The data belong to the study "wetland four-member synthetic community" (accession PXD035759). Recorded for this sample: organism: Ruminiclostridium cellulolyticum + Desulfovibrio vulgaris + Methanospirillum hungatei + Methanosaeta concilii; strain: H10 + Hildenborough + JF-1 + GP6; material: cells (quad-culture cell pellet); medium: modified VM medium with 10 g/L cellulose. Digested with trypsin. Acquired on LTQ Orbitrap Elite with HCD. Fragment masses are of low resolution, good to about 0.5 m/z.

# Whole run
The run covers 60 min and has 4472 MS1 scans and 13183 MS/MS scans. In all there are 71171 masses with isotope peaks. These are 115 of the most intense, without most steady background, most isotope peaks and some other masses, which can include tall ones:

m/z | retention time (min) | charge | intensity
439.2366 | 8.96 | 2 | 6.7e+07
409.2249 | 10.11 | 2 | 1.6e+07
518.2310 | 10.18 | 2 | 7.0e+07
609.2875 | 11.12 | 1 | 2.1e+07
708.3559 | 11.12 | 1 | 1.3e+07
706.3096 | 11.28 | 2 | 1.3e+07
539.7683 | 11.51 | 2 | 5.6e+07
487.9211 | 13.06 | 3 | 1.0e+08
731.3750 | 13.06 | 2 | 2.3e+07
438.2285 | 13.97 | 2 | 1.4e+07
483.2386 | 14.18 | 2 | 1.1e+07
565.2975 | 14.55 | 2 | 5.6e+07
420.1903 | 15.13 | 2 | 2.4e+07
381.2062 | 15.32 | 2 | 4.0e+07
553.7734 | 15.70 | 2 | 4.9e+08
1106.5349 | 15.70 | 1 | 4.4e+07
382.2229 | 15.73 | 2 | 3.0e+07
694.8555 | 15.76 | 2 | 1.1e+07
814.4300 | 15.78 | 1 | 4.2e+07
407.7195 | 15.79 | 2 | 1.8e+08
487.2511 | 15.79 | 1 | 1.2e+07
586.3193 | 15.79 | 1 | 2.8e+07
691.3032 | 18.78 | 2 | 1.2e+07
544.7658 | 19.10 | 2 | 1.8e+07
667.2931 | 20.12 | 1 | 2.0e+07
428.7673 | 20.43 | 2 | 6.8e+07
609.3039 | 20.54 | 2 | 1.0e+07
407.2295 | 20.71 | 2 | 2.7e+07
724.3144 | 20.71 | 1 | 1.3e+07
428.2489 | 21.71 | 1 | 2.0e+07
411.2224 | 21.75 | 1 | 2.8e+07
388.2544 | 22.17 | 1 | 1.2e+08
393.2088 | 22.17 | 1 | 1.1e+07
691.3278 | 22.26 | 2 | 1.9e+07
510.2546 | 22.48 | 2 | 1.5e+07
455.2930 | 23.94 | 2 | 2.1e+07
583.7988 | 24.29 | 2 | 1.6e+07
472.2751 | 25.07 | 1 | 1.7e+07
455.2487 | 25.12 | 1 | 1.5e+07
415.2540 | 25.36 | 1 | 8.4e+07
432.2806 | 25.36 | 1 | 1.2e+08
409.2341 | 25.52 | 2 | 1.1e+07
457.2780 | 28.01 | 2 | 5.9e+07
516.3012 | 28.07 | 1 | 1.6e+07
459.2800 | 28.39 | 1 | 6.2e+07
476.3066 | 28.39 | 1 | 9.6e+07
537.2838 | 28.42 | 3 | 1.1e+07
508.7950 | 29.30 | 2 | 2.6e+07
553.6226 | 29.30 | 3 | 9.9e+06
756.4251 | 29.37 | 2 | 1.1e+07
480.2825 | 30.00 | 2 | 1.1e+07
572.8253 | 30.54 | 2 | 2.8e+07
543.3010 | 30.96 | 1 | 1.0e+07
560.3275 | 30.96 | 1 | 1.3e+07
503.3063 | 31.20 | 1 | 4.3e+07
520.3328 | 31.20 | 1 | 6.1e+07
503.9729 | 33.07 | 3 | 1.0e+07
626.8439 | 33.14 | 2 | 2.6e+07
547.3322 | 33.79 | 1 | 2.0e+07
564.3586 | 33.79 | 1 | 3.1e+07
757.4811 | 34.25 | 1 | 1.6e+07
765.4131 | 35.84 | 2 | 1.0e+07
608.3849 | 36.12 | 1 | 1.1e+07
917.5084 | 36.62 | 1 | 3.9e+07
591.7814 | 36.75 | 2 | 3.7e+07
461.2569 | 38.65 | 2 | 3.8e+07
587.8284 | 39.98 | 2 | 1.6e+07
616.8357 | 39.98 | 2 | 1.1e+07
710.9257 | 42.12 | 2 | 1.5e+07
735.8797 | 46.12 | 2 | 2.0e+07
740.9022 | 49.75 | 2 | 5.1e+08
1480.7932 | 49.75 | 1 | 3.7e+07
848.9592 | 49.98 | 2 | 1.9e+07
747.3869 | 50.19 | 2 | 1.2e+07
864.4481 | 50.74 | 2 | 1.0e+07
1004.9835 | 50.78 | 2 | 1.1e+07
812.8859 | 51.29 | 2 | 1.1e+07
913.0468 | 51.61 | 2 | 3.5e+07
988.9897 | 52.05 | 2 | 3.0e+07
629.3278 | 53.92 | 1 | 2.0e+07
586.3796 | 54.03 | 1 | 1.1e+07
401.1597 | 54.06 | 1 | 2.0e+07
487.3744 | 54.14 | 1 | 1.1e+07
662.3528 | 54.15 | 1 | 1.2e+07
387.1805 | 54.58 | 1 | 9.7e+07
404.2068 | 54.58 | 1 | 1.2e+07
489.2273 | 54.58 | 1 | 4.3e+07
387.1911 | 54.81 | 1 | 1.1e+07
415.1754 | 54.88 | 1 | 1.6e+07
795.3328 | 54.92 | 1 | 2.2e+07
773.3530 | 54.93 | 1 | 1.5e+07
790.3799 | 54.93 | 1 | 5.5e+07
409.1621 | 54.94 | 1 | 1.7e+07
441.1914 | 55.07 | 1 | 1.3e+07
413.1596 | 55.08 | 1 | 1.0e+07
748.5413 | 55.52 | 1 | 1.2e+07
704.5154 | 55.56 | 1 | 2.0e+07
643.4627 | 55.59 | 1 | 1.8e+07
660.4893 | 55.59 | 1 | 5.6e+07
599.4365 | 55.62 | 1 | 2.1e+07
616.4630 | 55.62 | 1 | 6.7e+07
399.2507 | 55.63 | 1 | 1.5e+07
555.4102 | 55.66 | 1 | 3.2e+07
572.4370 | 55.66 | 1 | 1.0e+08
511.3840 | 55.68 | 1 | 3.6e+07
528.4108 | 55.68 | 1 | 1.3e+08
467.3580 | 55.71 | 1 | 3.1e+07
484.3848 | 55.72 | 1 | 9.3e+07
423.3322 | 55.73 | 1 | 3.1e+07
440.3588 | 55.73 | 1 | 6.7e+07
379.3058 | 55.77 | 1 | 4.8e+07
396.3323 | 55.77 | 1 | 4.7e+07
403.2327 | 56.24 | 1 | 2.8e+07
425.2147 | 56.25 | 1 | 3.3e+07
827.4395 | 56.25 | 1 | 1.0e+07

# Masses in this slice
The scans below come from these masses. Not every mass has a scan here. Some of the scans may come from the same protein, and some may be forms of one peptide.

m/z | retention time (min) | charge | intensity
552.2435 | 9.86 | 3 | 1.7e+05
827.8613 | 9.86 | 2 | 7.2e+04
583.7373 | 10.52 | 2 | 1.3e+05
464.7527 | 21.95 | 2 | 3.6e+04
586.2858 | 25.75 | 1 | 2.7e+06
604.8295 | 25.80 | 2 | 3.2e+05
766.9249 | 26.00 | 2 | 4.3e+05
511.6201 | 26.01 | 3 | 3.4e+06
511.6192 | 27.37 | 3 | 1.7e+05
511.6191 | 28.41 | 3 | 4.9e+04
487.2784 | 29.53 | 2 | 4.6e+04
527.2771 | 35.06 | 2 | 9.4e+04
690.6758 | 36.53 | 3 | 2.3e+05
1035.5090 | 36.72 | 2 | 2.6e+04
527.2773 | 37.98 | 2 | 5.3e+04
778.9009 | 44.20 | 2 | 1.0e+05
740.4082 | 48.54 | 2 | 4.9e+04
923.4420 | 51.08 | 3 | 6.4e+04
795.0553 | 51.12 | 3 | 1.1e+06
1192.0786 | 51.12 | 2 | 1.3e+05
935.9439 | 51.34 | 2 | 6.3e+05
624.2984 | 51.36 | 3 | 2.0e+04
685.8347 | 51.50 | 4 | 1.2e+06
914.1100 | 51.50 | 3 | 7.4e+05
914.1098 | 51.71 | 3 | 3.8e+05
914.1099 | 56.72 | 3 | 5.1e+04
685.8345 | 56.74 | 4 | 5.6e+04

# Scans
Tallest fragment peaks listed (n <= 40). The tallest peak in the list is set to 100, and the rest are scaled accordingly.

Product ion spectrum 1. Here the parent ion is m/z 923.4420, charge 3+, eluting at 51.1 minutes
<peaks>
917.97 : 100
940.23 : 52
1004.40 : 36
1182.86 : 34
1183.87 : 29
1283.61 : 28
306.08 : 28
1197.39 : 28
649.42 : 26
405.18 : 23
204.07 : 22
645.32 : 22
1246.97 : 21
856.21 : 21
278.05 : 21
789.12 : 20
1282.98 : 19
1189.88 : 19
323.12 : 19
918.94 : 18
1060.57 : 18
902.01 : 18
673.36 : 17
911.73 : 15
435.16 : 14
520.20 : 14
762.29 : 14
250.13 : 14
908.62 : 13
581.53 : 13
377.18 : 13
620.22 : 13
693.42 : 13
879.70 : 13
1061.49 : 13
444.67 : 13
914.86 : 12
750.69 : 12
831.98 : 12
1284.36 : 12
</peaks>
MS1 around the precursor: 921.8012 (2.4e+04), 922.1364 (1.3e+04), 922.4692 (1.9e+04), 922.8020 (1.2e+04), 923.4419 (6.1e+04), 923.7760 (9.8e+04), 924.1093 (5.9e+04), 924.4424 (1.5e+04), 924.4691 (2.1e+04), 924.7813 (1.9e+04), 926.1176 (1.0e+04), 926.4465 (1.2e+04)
Best candidate: [Formyl]-NYVDEIKGIASNFTGQDQDIRGDGK, probability 85%
Peak assignments: y18++ 940.23; y19++ 1004.40; y22++ 1182.86; b2 306.08; b21++ 1197.39; b3 405.18; y2 204.07; y6 645.32; a2 278.05; b23++ 1282.98; y6++ 323.12; b9 or y20++ 1060.57; y17++ 911.73; b4 520.20; b6 762.29; a3 377.18; y8++ 444.67; y21+++ 750.69

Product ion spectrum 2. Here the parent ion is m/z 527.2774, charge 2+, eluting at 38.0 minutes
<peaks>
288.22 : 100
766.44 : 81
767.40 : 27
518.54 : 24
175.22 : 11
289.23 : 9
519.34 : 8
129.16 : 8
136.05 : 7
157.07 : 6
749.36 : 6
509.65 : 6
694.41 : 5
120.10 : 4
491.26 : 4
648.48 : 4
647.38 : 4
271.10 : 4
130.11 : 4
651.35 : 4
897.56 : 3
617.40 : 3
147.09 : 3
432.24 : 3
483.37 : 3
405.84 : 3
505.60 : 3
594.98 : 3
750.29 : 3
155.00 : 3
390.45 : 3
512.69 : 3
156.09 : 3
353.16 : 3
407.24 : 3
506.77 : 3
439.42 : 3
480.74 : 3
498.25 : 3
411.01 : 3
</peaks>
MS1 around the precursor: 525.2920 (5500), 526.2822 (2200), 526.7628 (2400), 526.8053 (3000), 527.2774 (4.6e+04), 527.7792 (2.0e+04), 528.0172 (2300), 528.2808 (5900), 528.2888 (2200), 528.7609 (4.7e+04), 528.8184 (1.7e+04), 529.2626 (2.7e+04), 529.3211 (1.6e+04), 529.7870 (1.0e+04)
Best candidate: RSYPFDLR, probability 99%
Peak assignments: y2 288.22; b6 766.44; b6 M+1 767.40; precursor-H2O++ 518.54; y1 175.22; a1 129.16; imm. Y 136.05; y1-H2O 157.07; b6-NH3 749.36; imm. F 120.10; y5 647.38; b5 651.35; y7 897.56; y6++ 405.84; b6-NH3 M+1 750.29; b3 407.24

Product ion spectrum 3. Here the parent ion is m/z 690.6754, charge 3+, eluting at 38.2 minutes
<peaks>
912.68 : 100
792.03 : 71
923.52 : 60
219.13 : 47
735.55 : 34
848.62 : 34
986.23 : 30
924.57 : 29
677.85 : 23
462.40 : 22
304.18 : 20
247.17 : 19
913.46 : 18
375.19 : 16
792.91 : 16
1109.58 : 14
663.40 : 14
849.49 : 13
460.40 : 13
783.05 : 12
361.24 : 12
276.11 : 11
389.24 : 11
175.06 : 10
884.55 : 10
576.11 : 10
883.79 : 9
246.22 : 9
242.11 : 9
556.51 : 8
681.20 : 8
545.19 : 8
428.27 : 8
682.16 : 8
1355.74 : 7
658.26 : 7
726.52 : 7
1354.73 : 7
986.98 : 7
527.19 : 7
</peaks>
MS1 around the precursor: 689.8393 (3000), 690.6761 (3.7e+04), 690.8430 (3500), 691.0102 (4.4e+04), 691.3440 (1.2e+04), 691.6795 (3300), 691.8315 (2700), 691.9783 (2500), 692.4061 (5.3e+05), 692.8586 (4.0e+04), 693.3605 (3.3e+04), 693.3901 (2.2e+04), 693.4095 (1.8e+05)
Best candidate: VFGAILDSGTGEPYSSEGKR, probability 99%
Peak assignments: y18++ 912.68; y15++ 792.03; y8 923.52; a2 219.13; y14++ 735.55; y16++ 848.62; y19++ 986.23; y8 M+1 924.57; y13++ 677.85; y8++ 462.40; b3 304.18; b2 247.17; b4 375.19; y10 1109.58; y6 663.40; a5 460.40; a3 276.11; y1 175.06; y17++ 883.79; y13 M+1 1355.74; y14-H2O++ 726.52; y13 1354.73; y9++ 527.19

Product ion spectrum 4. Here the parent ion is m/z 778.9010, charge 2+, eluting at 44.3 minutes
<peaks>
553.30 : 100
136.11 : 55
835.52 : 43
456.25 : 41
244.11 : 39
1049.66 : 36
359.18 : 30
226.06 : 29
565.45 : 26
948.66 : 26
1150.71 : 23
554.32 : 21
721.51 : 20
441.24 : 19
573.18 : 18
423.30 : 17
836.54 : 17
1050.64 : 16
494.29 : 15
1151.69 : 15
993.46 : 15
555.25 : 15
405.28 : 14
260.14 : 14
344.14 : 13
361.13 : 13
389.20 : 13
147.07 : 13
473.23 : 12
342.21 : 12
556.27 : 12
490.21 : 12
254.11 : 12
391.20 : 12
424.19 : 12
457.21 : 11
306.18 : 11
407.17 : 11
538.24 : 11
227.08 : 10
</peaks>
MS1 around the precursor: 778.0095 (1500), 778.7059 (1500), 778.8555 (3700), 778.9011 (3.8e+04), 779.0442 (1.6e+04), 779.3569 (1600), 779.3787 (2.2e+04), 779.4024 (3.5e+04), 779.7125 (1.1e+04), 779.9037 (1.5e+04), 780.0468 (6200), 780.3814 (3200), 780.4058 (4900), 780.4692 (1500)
Best candidate: ENYTTLNGVAAYLK, probability 99%
Peak assignments: imm. Y 136.11; y8 835.52; b2 244.11; y10 1049.66; b2-H2O 226.06; y5 565.45; y9 948.66; y11 1150.71; y7 721.51; y3 423.30; y10 M+1 1050.64; y4 494.29; y11 M+1 1151.69; y3-H2O 405.28; y2 260.14; b3-H2O 389.20; y1 147.07; b4-H2O 490.21; b3 407.17

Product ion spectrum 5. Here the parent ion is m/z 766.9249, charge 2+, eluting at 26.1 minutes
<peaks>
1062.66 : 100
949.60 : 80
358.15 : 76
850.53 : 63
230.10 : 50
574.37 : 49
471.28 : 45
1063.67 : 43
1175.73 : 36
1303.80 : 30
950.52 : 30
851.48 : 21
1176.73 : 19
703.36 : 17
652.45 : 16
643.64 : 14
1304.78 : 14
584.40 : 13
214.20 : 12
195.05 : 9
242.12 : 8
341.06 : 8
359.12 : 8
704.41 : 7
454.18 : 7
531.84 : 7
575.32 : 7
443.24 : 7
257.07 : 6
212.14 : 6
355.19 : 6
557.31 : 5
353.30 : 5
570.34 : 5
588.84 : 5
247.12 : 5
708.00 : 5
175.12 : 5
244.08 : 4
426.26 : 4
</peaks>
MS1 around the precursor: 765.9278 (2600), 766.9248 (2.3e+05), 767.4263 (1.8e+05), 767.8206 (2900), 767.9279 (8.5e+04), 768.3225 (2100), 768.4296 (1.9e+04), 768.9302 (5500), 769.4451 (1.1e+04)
Best candidate: TQQIIVFEPSKSR, probability 99%
Peak assignments: y9 1062.66; y8 949.60; b3 358.15; y7 850.53; b2 230.10; y5 574.37; b4 471.28; y9 M+1 1063.67; y10 1175.73; y11 1303.80; y8 M+1 950.52; y7 M+1 851.48; y10 M+1 1176.73; y6 703.36; y11++ 652.45; y11-H2O++ 643.64; y11 M+1 1304.78; b5 584.40; b3-NH3 341.06; b3 M+1 359.12; y6 M+1 704.41; b4-NH3 454.18; y9++ 531.84; y5 M+1 575.32; a4 443.24; b2-H2O 212.14; y5-NH3 557.31; y1 175.12; y2-H2O 244.08

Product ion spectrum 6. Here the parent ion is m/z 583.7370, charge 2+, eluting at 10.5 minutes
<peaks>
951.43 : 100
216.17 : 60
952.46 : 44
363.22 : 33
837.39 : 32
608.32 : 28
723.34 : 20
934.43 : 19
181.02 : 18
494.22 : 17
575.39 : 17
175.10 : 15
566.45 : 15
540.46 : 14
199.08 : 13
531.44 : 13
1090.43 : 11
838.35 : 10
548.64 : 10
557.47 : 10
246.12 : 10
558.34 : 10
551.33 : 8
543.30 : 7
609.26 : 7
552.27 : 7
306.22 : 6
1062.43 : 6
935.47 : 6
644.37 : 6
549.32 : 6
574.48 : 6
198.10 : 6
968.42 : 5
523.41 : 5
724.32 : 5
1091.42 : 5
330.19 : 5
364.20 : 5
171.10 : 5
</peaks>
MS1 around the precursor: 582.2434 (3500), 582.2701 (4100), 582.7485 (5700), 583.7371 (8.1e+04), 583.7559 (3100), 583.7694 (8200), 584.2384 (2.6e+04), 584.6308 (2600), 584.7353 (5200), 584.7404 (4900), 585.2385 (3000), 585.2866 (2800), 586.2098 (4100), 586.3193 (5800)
Best candidate: SQNNDNMGMR, probability 99%
Peak assignments: y8 951.43; b2 216.17; y8 M+1 952.46; y3 363.22; y7 837.39; y5 608.32; y6 723.34; y8-NH3 934.43; y4 494.22; y1 175.10; y9++ 540.46; b2-NH3 199.08; y9-H2O++ 531.44; y7 M+1 838.35; y5 M+1 609.26; y2 306.22; y9-NH3 1062.43; y8-NH3 M+1 935.47; b2-H2O 198.10; y6 M+1 724.32; b3 330.19; y3 M+1 364.20

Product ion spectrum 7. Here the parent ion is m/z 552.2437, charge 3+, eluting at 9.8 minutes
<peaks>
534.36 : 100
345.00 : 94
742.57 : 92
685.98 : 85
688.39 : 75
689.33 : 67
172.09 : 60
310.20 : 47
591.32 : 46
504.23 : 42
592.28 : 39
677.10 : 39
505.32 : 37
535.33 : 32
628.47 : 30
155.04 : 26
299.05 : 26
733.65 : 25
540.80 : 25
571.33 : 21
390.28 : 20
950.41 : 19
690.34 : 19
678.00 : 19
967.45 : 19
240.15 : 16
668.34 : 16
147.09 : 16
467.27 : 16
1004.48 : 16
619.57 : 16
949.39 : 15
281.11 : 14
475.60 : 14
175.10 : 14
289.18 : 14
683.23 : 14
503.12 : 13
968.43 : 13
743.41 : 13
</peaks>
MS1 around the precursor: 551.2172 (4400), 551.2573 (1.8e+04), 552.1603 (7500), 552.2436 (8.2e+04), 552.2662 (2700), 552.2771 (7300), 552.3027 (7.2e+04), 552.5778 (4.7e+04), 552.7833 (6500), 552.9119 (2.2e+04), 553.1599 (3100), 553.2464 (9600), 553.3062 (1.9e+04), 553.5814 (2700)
Best candidate: GNLDNHSNN[Deamidated]PSNTNR, probability 50%; else GNLDNHSN[Deamidated]NPSNTNR, probability 35%; else GNLDNHSNNPSN[Deamidated]TNR, probability 5%
Peak assignments for the leading candidate: y6++ 345.00; y13++ 742.57; y12++ 685.98; y6 688.39; b2 172.09; y5 591.32; y4 504.23; y11++ 628.47; b2-NH3 155.04; y10++ 571.33; y3 390.28; b9-NH3 950.41; b9 967.45; y9 1004.48; b9-H2O 949.39; y1 175.10; y2 289.18; y9++ 503.12; b9 M+1 968.43

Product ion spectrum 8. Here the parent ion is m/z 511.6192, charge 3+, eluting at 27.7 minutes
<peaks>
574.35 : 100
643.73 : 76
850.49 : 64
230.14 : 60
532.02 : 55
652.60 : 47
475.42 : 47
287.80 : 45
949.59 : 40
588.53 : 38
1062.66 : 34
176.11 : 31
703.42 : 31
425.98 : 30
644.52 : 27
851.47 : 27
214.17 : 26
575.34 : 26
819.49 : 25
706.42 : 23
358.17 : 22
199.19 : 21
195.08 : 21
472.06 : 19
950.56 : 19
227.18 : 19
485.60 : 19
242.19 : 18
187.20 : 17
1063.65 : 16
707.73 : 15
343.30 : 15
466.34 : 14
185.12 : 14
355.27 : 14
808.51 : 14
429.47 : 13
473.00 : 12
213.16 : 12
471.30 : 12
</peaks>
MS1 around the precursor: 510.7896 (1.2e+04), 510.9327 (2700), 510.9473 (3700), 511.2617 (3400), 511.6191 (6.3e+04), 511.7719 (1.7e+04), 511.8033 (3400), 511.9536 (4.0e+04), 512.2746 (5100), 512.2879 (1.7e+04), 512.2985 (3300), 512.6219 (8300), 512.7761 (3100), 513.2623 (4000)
The same neutral mass as scan 5, at another charge, but 2 min later. The peaks in common include that scan's b4, y5, y6, y7, y8, y9, y9++ and y11++.
Best candidate: TQQIIVFEPSKSR, probability 99%
Peak assignments: y5 574.35; y7 850.49; b2 230.14; y9++ 532.02; y11++ 652.60; y8++ 475.42; y5++ 287.80; y8 949.59; y10++ 588.53; y9 1062.66; y6 703.42; y7++ 425.98; y7 M+1 851.47; y5 M+1 575.34; b3 358.17; y8 M+1 950.56; y9 M+1 1063.65; y6-H2O++ 343.30; y8-H2O++ 466.34; y9+++ 355.27; b2-NH3 213.16; b4 471.30

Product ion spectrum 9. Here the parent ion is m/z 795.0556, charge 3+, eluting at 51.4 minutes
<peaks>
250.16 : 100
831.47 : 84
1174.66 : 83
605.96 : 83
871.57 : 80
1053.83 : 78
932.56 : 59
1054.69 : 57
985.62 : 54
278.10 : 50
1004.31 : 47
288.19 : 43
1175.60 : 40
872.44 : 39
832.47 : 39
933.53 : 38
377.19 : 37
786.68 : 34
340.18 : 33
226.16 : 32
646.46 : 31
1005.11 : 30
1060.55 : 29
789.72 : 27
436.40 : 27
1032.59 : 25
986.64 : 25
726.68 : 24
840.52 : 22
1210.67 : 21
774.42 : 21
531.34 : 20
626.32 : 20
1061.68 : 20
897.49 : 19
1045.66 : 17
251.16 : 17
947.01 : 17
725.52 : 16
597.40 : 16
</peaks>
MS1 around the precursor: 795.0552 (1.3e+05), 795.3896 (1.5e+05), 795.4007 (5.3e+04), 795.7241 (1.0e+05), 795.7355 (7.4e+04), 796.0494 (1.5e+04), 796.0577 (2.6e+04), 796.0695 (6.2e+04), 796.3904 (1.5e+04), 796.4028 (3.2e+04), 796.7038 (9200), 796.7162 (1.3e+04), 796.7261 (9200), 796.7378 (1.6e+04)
Best candidate: NYVDEIKGIASNFTGQDQDIR, probability 99%
Peak assignments: a2 250.16; y7 831.47; y19++ 1053.83; y8 932.56; b2 278.10; y18++ 1004.31; y2 288.19; y7 M+1 832.47; y8 M+1 933.53; b3 377.19; y5 646.46; b9 1032.59; b13++ 726.68; y6 774.42; y4 531.34; y10++ 597.40

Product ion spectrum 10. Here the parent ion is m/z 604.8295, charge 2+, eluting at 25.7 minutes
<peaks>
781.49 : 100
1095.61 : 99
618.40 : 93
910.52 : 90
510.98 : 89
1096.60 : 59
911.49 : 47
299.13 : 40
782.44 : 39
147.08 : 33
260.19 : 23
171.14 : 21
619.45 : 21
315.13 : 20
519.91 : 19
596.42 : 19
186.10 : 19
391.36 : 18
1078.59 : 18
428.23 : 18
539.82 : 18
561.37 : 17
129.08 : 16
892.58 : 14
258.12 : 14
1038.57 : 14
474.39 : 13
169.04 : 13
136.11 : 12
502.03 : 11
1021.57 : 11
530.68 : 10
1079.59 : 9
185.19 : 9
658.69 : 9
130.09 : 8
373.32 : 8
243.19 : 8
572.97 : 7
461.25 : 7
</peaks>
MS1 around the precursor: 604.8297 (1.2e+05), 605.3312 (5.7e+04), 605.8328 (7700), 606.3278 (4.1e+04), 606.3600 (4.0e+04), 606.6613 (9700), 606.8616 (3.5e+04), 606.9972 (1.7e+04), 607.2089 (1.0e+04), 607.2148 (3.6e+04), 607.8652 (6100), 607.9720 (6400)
Best candidate: IGQEYGSTILK, probability 99%
Peak assignments: y7 781.49; y10 1095.61; y6 618.40; y8 910.52; y9-H2O++ 510.98; y10 M+1 1096.60; y8 M+1 911.49; b3 299.13; y7 M+1 782.44; y1 147.08; y2 260.19; b2 171.14; y6 M+1 619.45; y9++ 519.91; y7++ 391.36; y10-NH3 1078.59; b4 428.23; y5 561.37; y1-H2O 129.08; y8-H2O 892.58; y9 1038.57; y4 474.39; imm. Y 136.11; y9-NH3 1021.57; y10-NH3 M+1 1079.59; y3 373.32; y2-NH3 243.19

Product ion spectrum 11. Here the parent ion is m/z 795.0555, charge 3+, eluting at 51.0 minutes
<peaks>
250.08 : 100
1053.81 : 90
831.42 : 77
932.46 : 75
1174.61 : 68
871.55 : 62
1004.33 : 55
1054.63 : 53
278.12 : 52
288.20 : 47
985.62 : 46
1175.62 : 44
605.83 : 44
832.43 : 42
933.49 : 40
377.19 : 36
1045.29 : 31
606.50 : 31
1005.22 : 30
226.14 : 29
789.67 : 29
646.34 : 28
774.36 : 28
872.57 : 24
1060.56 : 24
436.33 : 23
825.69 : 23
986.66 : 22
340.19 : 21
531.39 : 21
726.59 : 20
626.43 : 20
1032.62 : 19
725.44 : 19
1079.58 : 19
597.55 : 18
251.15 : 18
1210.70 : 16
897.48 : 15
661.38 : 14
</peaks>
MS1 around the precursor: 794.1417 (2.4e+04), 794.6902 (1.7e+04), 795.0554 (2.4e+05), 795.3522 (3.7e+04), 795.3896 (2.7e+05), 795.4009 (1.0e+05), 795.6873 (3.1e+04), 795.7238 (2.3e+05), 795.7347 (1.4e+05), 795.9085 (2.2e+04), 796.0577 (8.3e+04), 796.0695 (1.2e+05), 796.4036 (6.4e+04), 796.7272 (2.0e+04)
The same precursor as scan 9 and at about the same time. Shared peaks include that scan's y4, y5, y6, y7, y8, y10++, y18++ and y19++.
Best candidate: NYVDEIKGIASNFTGQDQDIR, probability 99%
Peak assignments: a2 250.08; y19++ 1053.81; y7 831.42; y8 932.46; y18++ 1004.33; b2 278.12; y2 288.20; y7 M+1 832.43; y8 M+1 933.49; b3 377.19; y5 646.34; y6 774.36; y15++ 825.69; y4 531.39; b13++ 726.59; b9 1032.62; y9 1079.58; y10++ 597.55

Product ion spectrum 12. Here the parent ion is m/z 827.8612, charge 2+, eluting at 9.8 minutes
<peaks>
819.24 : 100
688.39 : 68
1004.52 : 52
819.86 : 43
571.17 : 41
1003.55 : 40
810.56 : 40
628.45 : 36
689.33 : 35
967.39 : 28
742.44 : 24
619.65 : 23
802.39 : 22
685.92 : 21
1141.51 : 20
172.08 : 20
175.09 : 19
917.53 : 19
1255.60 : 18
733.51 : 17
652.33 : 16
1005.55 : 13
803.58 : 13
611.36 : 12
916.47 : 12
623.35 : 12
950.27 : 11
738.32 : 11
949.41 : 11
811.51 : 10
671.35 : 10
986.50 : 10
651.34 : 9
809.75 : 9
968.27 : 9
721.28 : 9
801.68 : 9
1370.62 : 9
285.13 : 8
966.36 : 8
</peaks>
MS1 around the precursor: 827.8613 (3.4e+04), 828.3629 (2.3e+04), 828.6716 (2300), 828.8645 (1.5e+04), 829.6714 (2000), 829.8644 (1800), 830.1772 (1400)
Best candidate: GNLDNHSNN[Deamidated]PSNTNR, probability 60%; else GNLDNHSN[Deamidated]NPSNTNR, probability 35%
Peak assignments for the leading candidate: precursor-H2O++ 819.24; y6 688.39; y9 1004.52; y10++ 571.17; y11++ 628.45; y6 M+1 689.33; b9 967.39; y13++ 742.44; y12++ 685.92; y10 1141.51; b2 172.08; y1 175.09; y8 917.53; y11 1255.60; y13-H2O++ 733.51; y9 M+1 1005.55; a6 623.35; b7 738.32; b9-H2O 949.41; y6-NH3 671.35; y9-H2O 986.50; b6 651.34; b9 M+1 968.27; b7-NH3 721.28; y12 1370.62; b3 285.13

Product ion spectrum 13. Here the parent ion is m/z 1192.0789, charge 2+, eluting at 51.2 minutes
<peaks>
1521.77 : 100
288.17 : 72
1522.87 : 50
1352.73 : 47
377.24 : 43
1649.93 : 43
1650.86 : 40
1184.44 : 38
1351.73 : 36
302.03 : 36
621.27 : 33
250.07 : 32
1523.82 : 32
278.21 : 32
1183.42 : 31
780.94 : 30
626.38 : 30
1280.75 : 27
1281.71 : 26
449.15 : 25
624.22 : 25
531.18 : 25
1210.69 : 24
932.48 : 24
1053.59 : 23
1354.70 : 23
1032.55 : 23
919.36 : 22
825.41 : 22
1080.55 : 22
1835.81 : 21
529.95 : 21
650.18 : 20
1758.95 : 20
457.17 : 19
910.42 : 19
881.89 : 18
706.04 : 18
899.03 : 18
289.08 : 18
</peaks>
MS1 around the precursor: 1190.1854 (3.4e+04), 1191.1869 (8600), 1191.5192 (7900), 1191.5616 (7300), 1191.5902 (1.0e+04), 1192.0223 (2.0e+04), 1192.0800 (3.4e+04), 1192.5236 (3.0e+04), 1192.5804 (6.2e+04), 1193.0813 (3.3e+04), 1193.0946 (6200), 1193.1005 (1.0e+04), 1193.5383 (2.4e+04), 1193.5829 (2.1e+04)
The same neutral mass as scan 11, in a different charge state and at about the same time. Shared peaks include scan 11's b2, b3, b9, y2, y4, y8, y15++ and y19++.
Best candidate: NYVDEIKGIASNFTGQDQDIR, probability 99%
Peak assignments: y14 1521.77; y2 288.17; y14 M+1 1522.87; b3 377.24; y15 1649.93; y15 M+1 1650.86; y12 1351.73; b5 621.27; a2 250.07; b2 278.21; precursor-H2O++ 1183.42; y11 1280.75; y11 M+1 1281.71; y4 531.18; y8 932.48; y19++ 1053.59; b9 1032.55; b8 919.36; y15++ 825.41; b17-NH3 1835.81; y16++ 881.89

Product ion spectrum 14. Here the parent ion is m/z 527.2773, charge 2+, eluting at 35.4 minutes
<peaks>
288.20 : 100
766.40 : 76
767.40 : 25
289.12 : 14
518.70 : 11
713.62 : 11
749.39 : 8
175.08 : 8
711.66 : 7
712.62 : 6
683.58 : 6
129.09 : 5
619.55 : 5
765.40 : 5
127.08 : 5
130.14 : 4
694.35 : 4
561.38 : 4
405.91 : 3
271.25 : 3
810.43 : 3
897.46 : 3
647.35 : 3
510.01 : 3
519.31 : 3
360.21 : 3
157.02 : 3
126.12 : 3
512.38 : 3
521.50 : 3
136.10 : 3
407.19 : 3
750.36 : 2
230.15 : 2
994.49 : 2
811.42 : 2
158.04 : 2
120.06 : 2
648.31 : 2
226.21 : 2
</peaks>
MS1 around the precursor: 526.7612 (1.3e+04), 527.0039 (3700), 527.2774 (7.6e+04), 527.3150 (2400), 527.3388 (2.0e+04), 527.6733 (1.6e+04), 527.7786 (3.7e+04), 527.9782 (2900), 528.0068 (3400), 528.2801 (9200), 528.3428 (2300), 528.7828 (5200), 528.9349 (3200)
Same precursor as scan 2, but 3 min earlier. Recurring here: scan 2's b3, b6, y1, y2, y5, y6++ and y7.
Best candidate: RSYPFDLR, probability 99%
Peak assignments: y2 288.20; b6 766.40; b6 M+1 767.40; b6-NH3 749.39; y1 175.08; a1 129.09; y6++ 405.91; y2-NH3 271.25; y6 810.43; y7 897.46; y5 647.35; y1-H2O 157.02; imm. Y 136.10; b3 407.19; b6-NH3 M+1 750.36; imm. F 120.06; b2-H2O 226.21

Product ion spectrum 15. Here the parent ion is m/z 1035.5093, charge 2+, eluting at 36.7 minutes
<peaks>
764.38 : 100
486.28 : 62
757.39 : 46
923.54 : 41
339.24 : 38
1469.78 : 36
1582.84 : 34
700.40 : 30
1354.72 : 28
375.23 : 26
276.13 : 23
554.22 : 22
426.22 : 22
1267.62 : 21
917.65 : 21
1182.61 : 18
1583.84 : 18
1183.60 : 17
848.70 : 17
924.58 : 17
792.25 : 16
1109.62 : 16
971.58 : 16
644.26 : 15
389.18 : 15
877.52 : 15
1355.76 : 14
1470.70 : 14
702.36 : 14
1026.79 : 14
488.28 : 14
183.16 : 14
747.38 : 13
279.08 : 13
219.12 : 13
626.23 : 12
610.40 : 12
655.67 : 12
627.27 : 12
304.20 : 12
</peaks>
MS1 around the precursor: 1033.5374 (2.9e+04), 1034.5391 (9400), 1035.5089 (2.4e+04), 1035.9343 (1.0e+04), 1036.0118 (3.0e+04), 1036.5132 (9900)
Same neutral mass as scan 3, in a different charge state. Shared peaks include scan 3's b3, b4, y8, y10, y13, y15++ and y16++.
Best candidate: VFGAILDSGTGEPYSSEGKR, probability 90%
Peak assignments: y8 923.54; y14 1469.78; y15 1582.84; y13 1354.72; b4 375.23; a3 276.13; y12 1267.62; y15 M+1 1583.84; y16++ 848.70; y8 M+1 924.58; y15++ 792.25; y10 1109.62; y13 M+1 1355.76; y14 M+1 1470.70; precursor-H2O++ 1026.79; b5 488.28; a2 219.12; b3 304.20

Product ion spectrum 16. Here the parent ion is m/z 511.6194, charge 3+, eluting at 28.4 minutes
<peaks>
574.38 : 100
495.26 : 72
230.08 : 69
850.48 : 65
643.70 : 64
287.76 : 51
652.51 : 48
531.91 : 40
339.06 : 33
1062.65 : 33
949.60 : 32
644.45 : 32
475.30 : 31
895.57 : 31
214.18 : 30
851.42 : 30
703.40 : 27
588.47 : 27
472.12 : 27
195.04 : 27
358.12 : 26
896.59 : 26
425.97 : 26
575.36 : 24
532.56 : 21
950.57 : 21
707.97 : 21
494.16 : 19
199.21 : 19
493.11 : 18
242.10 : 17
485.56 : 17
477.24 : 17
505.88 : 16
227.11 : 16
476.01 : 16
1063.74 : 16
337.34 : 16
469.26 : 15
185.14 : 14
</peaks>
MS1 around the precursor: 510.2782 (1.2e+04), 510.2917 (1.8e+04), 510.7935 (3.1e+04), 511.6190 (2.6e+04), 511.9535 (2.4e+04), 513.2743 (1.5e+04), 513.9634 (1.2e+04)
Same precursor as scan 8. Recurring here: scan 8's y7, y7++, y8, y8++, y9, y9++, y10++ and y11++.
Best candidate: TQQIIVFEPSKSR, probability 99%
Peak assignments: y5 574.38; b2 230.08; y7 850.48; y5++ 287.76; y11++ 652.51; y9++ 531.91; y9 1062.65; y8 949.60; y8++ 475.30; y7 M+1 851.42; y6 703.40; y10++ 588.47; b3 358.12; y7++ 425.97; y5 M+1 575.36; y8 M+1 950.57; y4 477.24; precursor-H2O+++ 505.88; y9 M+1 1063.74

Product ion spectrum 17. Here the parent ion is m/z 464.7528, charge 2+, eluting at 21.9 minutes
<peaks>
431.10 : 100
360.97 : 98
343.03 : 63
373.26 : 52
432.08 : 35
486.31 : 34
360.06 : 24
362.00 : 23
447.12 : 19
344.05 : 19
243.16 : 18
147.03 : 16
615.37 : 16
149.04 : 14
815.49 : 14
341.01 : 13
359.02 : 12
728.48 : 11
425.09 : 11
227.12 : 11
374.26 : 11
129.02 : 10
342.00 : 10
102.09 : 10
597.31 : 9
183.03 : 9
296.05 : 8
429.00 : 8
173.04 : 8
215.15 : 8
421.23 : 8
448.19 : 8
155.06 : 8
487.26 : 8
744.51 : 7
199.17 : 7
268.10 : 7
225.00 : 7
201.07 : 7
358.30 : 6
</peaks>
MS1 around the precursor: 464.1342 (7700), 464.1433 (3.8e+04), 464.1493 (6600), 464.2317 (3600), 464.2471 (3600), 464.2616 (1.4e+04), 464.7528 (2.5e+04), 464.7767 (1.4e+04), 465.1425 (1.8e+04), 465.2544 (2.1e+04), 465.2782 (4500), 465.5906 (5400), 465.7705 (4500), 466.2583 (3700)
Best candidate: EALELPEK, probability 95%
Peak assignments: y3 373.26; y4 486.31; y1 147.03; y5 615.37; y6 728.48; y3 M+1 374.26; a1 102.09; y5-H2O 597.31; b2-H2O 183.03; a2 173.04; y4 M+1 487.26; b2 201.07

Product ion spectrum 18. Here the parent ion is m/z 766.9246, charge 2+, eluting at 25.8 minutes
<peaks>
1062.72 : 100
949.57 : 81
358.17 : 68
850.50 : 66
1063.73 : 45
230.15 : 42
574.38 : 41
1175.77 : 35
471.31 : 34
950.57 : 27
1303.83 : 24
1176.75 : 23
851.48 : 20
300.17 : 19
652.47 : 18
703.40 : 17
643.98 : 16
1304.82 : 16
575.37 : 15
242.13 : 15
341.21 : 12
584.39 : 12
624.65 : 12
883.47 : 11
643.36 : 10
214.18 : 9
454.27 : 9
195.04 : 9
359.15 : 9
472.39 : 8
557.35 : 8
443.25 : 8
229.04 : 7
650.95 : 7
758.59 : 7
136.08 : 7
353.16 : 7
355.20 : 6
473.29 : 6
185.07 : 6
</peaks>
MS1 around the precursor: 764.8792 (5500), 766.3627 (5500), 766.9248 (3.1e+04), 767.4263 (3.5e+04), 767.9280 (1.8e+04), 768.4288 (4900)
Same precursor as scan 5 and at about the same time. Recurring here: that scan's y5, y6, y7, y8, y9, y10, y11 and y11++.
Best candidate: TQQIIVFEPSKSR, probability 99%
Peak assignments: y9 1062.72; y8 949.57; b3 358.17; y7 850.50; y9 M+1 1063.73; b2 230.15; y5 574.38; y10 1175.77; b4 471.31; y8 M+1 950.57; y11 1303.83; y10 M+1 1176.75; y7 M+1 851.48; y11++ 652.47; y6 703.40; y11 M+1 1304.82; y5 M+1 575.37; b3-NH3 341.21; b5 584.39; b4-NH3 454.27; b3 M+1 359.15; b4 M+1 472.39; y5-NH3 557.35; a4 443.25

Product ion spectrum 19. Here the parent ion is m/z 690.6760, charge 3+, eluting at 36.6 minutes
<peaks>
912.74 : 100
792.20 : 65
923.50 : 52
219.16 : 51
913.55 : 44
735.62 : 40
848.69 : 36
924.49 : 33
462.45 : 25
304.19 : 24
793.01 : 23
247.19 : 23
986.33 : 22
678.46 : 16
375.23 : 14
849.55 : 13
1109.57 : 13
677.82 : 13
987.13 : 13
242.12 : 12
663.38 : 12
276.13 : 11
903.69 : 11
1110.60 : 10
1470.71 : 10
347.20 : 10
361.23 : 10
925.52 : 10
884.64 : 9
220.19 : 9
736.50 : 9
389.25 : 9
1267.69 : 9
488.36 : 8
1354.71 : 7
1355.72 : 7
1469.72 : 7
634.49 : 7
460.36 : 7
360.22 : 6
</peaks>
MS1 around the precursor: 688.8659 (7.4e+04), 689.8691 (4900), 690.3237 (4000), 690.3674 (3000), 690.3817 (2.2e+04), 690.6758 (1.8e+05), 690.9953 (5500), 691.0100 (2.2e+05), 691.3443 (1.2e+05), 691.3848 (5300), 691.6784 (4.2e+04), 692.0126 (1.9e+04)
The same precursor as scan 3, but 2 min earlier. Recurring here: scan 3's y10, y13, y13++, y14++, y15++, y16++, y18++ and y19++.
Best candidate: VFGAILDSGTGEPYSSEGKR, probability 99%
Peak assignments: y18++ 912.74; y15++ 792.20; y8 923.50; a2 219.16; y14++ 735.62; y16++ 848.69; y8 M+1 924.49; y8++ 462.45; b3 304.19; b2 247.19; y19++ 986.33; b4 375.23; y10 1109.57; y13++ 677.82; y6 663.38; a3 276.13; y18-H2O++ 903.69; y10 M+1 1110.60; a4 347.20; b18++ 884.64; y12 1267.69; b5 488.36; y13 1354.71; y13 M+1 1355.72; y14 1469.72; y12++ 634.49; a5 460.36; y3 360.22

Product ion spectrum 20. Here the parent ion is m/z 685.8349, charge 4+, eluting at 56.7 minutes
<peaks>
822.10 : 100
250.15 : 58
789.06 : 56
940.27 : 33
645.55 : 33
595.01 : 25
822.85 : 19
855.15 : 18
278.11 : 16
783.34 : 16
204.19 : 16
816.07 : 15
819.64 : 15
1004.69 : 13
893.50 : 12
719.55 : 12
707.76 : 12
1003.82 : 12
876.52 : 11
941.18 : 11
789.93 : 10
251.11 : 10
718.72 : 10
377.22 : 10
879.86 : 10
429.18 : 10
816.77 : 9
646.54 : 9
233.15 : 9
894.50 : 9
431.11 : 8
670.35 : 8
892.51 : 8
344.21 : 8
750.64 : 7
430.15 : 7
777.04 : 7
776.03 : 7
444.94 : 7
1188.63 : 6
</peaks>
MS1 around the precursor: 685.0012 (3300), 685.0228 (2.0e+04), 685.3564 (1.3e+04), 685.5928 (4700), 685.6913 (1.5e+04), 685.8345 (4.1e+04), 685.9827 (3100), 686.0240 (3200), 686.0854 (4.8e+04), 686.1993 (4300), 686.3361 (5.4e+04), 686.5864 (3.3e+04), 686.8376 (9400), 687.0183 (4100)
Relative to scan 1, the neutral mass is about 27.99 Da lighter. The peaks in common include scan 1's y2, y8++, y18++ and y21+++. Moved by the same mass: that scan's b2 to 278.11, b3 to 377.22.
Best candidate: NYVDEIKGIASNFTGQDQDIRGDGK, probability 99%
Peak assignments: y23+++ 822.10; a2 250.15; y22+++ or b21+++ 789.06; y18++ 940.27; y6 or y12++ 645.55; y11++ 595.01; y16++ 855.15; b2 278.11; y2 204.19; y15++ 819.64; y20+++ 707.76; y19++ or y9 1003.82; y24+++ 876.52; y13++ 718.72; b3 377.22; y21+++ 750.64; b14++ 777.04; y14++ 776.03; y8++ 444.94; y11 1188.63

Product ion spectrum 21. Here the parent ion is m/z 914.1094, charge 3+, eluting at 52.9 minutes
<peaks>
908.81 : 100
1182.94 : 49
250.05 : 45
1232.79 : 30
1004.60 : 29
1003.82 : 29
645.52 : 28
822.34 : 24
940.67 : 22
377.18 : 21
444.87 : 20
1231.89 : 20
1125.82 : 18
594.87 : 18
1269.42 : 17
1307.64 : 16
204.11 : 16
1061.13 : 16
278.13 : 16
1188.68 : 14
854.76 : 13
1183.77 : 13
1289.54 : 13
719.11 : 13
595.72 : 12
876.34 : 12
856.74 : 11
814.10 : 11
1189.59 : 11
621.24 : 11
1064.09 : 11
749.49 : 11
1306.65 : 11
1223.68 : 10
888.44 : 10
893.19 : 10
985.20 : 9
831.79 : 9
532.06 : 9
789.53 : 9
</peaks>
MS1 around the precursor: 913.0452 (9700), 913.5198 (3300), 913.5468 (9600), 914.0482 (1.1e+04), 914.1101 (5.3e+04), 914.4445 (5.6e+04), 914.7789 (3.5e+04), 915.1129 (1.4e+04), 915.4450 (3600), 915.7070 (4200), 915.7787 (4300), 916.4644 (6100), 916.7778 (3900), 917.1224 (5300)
The same neutral mass as scan 20, at another charge, but 4 min earlier. Shared peaks include scan 20's b3, y2, y8++, y11, y11++, y13++, y16++ and y24+++.
Best candidate: NYVDEIKGIASNFTGQDQDIRGDGK, probability 99%
Peak assignments: y22++ or b21++ 1182.94; a2 250.05; y19++ or y9 1003.82; y6 or y12++ 645.52; b3 377.18; y8++ 444.87; y11++ 594.87; b23++ 1269.42; y2 204.11; b2 278.13; y11 1188.68; y16++ 854.76; y12 1289.54; y13++ 719.11; y24+++ 876.34; y11 M+1 1189.59; b5 621.24; y8 888.44; y5 532.06

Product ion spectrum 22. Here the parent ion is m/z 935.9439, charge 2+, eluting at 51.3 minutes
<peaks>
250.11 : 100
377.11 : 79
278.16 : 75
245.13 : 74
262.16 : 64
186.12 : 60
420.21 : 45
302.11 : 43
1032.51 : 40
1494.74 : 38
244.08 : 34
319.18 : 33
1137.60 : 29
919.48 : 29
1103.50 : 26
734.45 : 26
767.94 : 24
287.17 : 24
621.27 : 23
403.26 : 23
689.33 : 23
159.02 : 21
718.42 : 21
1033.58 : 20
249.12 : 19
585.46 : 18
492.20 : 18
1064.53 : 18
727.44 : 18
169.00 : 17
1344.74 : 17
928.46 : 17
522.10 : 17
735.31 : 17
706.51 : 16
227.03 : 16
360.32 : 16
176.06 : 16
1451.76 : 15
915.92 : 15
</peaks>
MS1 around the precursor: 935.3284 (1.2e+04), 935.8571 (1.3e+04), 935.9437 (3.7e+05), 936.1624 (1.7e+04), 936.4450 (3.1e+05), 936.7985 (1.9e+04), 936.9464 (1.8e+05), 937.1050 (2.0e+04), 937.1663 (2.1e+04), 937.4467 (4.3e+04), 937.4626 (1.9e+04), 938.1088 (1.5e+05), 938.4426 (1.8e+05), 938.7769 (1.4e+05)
Relative to scan 13, this peptide measures about 512.27 Da lighter. Shared peaks include that scan's b2, b3, b5, b8 and b9. Moved by the same mass: scan 13's y8 to 420.21 (y4 here), y15 to 1137.60 (y11 here).
Best candidate: NYVDEIKGIASNFTGQD, probability 99%
Peak assignments: a2 250.11; b3 377.11; b2 278.16; y2-NH3 245.13; y2 262.16; y4 420.21; y3-NH3 302.11; b9 1032.51; y14 1494.74; y2-H2O 244.08; y3 319.18; y11 1137.60; b8 919.48; b10 1103.50; b6 734.45; b5 621.27; y4-NH3 403.26; b9 M+1 1033.58; b4 492.20; a6 706.51; b3-NH3 360.32; b13 1451.76

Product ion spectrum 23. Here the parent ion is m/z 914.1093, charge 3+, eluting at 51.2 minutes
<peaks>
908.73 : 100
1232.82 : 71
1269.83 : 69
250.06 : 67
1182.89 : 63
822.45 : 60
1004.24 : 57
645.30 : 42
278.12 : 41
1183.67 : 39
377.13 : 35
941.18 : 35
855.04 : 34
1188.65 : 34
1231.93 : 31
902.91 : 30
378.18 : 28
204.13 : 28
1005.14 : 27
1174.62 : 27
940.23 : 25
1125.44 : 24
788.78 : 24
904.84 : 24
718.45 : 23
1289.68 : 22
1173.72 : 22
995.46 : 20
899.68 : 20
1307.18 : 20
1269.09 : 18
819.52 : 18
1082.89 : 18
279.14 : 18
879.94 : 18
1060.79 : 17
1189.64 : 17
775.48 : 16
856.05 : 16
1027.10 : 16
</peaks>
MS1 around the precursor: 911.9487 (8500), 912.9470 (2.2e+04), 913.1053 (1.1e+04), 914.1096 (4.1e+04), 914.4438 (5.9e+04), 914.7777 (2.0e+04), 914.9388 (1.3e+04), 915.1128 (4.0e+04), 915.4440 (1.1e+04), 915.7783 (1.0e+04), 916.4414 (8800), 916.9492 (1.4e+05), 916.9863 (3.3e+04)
Same precursor as scan 21, but 2 min earlier. Recurring here: that scan's b2, b3, b23++, y2, y11, y12 and y16++.
Best candidate: NYVDEIKGIASNFTGQDQDIRGDGK, probability 99%
Peak assignments: a2 250.06; y22++ or b21++ 1182.89; y19++ 1004.24; y6 or y12++ 645.30; b2 278.12; b3 377.13; y16++ 855.04; y11 1188.65; y23++ 1231.93; y2 204.13; y18++ 940.23; y21++ 1125.44; y22+++ 788.78; y12 1289.68; y22-H2O++ or b11-NH3 1173.72; y19-NH3++ or y19-H2O++ 995.46; b23++ 1269.09; y15++ 819.52; y20++ 1060.79; y11 M+1 1189.64

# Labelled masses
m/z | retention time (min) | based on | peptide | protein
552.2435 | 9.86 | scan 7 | GNLDNHSNN[Deamidated]PSNTNR (site uncertain) | Peptidase C45 acyl-coenzyme A:6-aminopenicillanic acid acyl-transferase (B8I0W6)
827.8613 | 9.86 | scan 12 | GNLDNHSNN[Deamidated]PSNTNR (site uncertain) | Peptidase C45 acyl-coenzyme A:6-aminopenicillanic acid acyl-transferase (B8I0W6)
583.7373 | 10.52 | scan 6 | SQNNDNMGMR | Peptidase C45 acyl-coenzyme A:6-aminopenicillanic acid acyl-transferase (B8I0W6)
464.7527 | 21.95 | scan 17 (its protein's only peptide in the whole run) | EALELPEK | Stage 0 sporulation protein A homolog (B8I425) (rests on one peptide)
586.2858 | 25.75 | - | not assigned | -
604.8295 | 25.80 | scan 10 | IGQEYGSTILK | Peptidase C45 acyl-coenzyme A:6-aminopenicillanic acid acyl-transferase (B8I0W6)
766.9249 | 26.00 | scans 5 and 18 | TQQIIVFEPSKSR | Peptidase C45 acyl-coenzyme A:6-aminopenicillanic acid acyl-transferase (B8I0W6)
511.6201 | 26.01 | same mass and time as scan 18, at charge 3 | TQQIIVFEPSKSR | Peptidase C45 acyl-coenzyme A:6-aminopenicillanic acid acyl-transferase (B8I0W6)
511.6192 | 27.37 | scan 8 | TQQIIVFEPSKSR | Peptidase C45 acyl-coenzyme A:6-aminopenicillanic acid acyl-transferase (B8I0W6)
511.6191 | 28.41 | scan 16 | TQQIIVFEPSKSR | Peptidase C45 acyl-coenzyme A:6-aminopenicillanic acid acyl-transferase (B8I0W6)
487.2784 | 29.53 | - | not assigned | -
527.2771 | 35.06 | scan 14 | RSYPFDLR | Peptidase C45 acyl-coenzyme A:6-aminopenicillanic acid acyl-transferase (B8I0W6)
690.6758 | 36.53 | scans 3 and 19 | VFGAILDSGTGEPYSSEGKR | Peptidase C45 acyl-coenzyme A:6-aminopenicillanic acid acyl-transferase (B8I0W6)
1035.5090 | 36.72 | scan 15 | VFGAILDSGTGEPYSSEGKR | Peptidase C45 acyl-coenzyme A:6-aminopenicillanic acid acyl-transferase (B8I0W6)
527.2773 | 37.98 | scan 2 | RSYPFDLR | Peptidase C45 acyl-coenzyme A:6-aminopenicillanic acid acyl-transferase (B8I0W6)
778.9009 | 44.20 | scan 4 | ENYTTLNGVAAYLK | Peptidase C45 acyl-coenzyme A:6-aminopenicillanic acid acyl-transferase (B8I0W6)
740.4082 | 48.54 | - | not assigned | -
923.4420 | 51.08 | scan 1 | [Formyl]-NYVDEIKGIASNFTGQDQDIRGDGK | Peptidase C45 acyl-coenzyme A:6-aminopenicillanic acid acyl-transferase (B8I0W6)
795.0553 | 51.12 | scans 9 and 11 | NYVDEIKGIASNFTGQDQDIR | Peptidase C45 acyl-coenzyme A:6-aminopenicillanic acid acyl-transferase (B8I0W6)
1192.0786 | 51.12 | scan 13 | NYVDEIKGIASNFTGQDQDIR | Peptidase C45 acyl-coenzyme A:6-aminopenicillanic acid acyl-transferase (B8I0W6)
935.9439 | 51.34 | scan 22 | NYVDEIKGIASNFTGQD | Peptidase C45 acyl-coenzyme A:6-aminopenicillanic acid acyl-transferase (B8I0W6)
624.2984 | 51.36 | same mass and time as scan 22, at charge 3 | NYVDEIKGIASNFTGQD | Peptidase C45 acyl-coenzyme A:6-aminopenicillanic acid acyl-transferase (B8I0W6)
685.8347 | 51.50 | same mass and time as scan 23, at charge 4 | NYVDEIKGIASNFTGQDQDIRGDGK | Peptidase C45 acyl-coenzyme A:6-aminopenicillanic acid acyl-transferase (B8I0W6)
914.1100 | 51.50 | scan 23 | NYVDEIKGIASNFTGQDQDIRGDGK | Peptidase C45 acyl-coenzyme A:6-aminopenicillanic acid acyl-transferase (B8I0W6)
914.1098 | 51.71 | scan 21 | NYVDEIKGIASNFTGQDQDIRGDGK | Peptidase C45 acyl-coenzyme A:6-aminopenicillanic acid acyl-transferase (B8I0W6)
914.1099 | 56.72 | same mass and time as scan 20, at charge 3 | NYVDEIKGIASNFTGQDQDIRGDGK | Peptidase C45 acyl-coenzyme A:6-aminopenicillanic acid acyl-transferase (B8I0W6)
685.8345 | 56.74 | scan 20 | NYVDEIKGIASNFTGQDQDIRGDGK | Peptidase C45 acyl-coenzyme A:6-aminopenicillanic acid acyl-transferase (B8I0W6)

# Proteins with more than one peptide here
- Scans 1, 2, 3, 4, 5, 6, 7, 8, 9, 10, 11, 12, 13, 14, 15, 16, 18, 19, 20, 21, 22 and 23: 10 peptides of Peptidase C45 acyl-coenzyme A:6-aminopenicillanic acid acyl-transferase (Ccel_3232, B8I0W6). These scans cover residues 57-67, 107-131, 162-171, 219-245, 249-262, 328-342 and 387-399 of its 424 residues.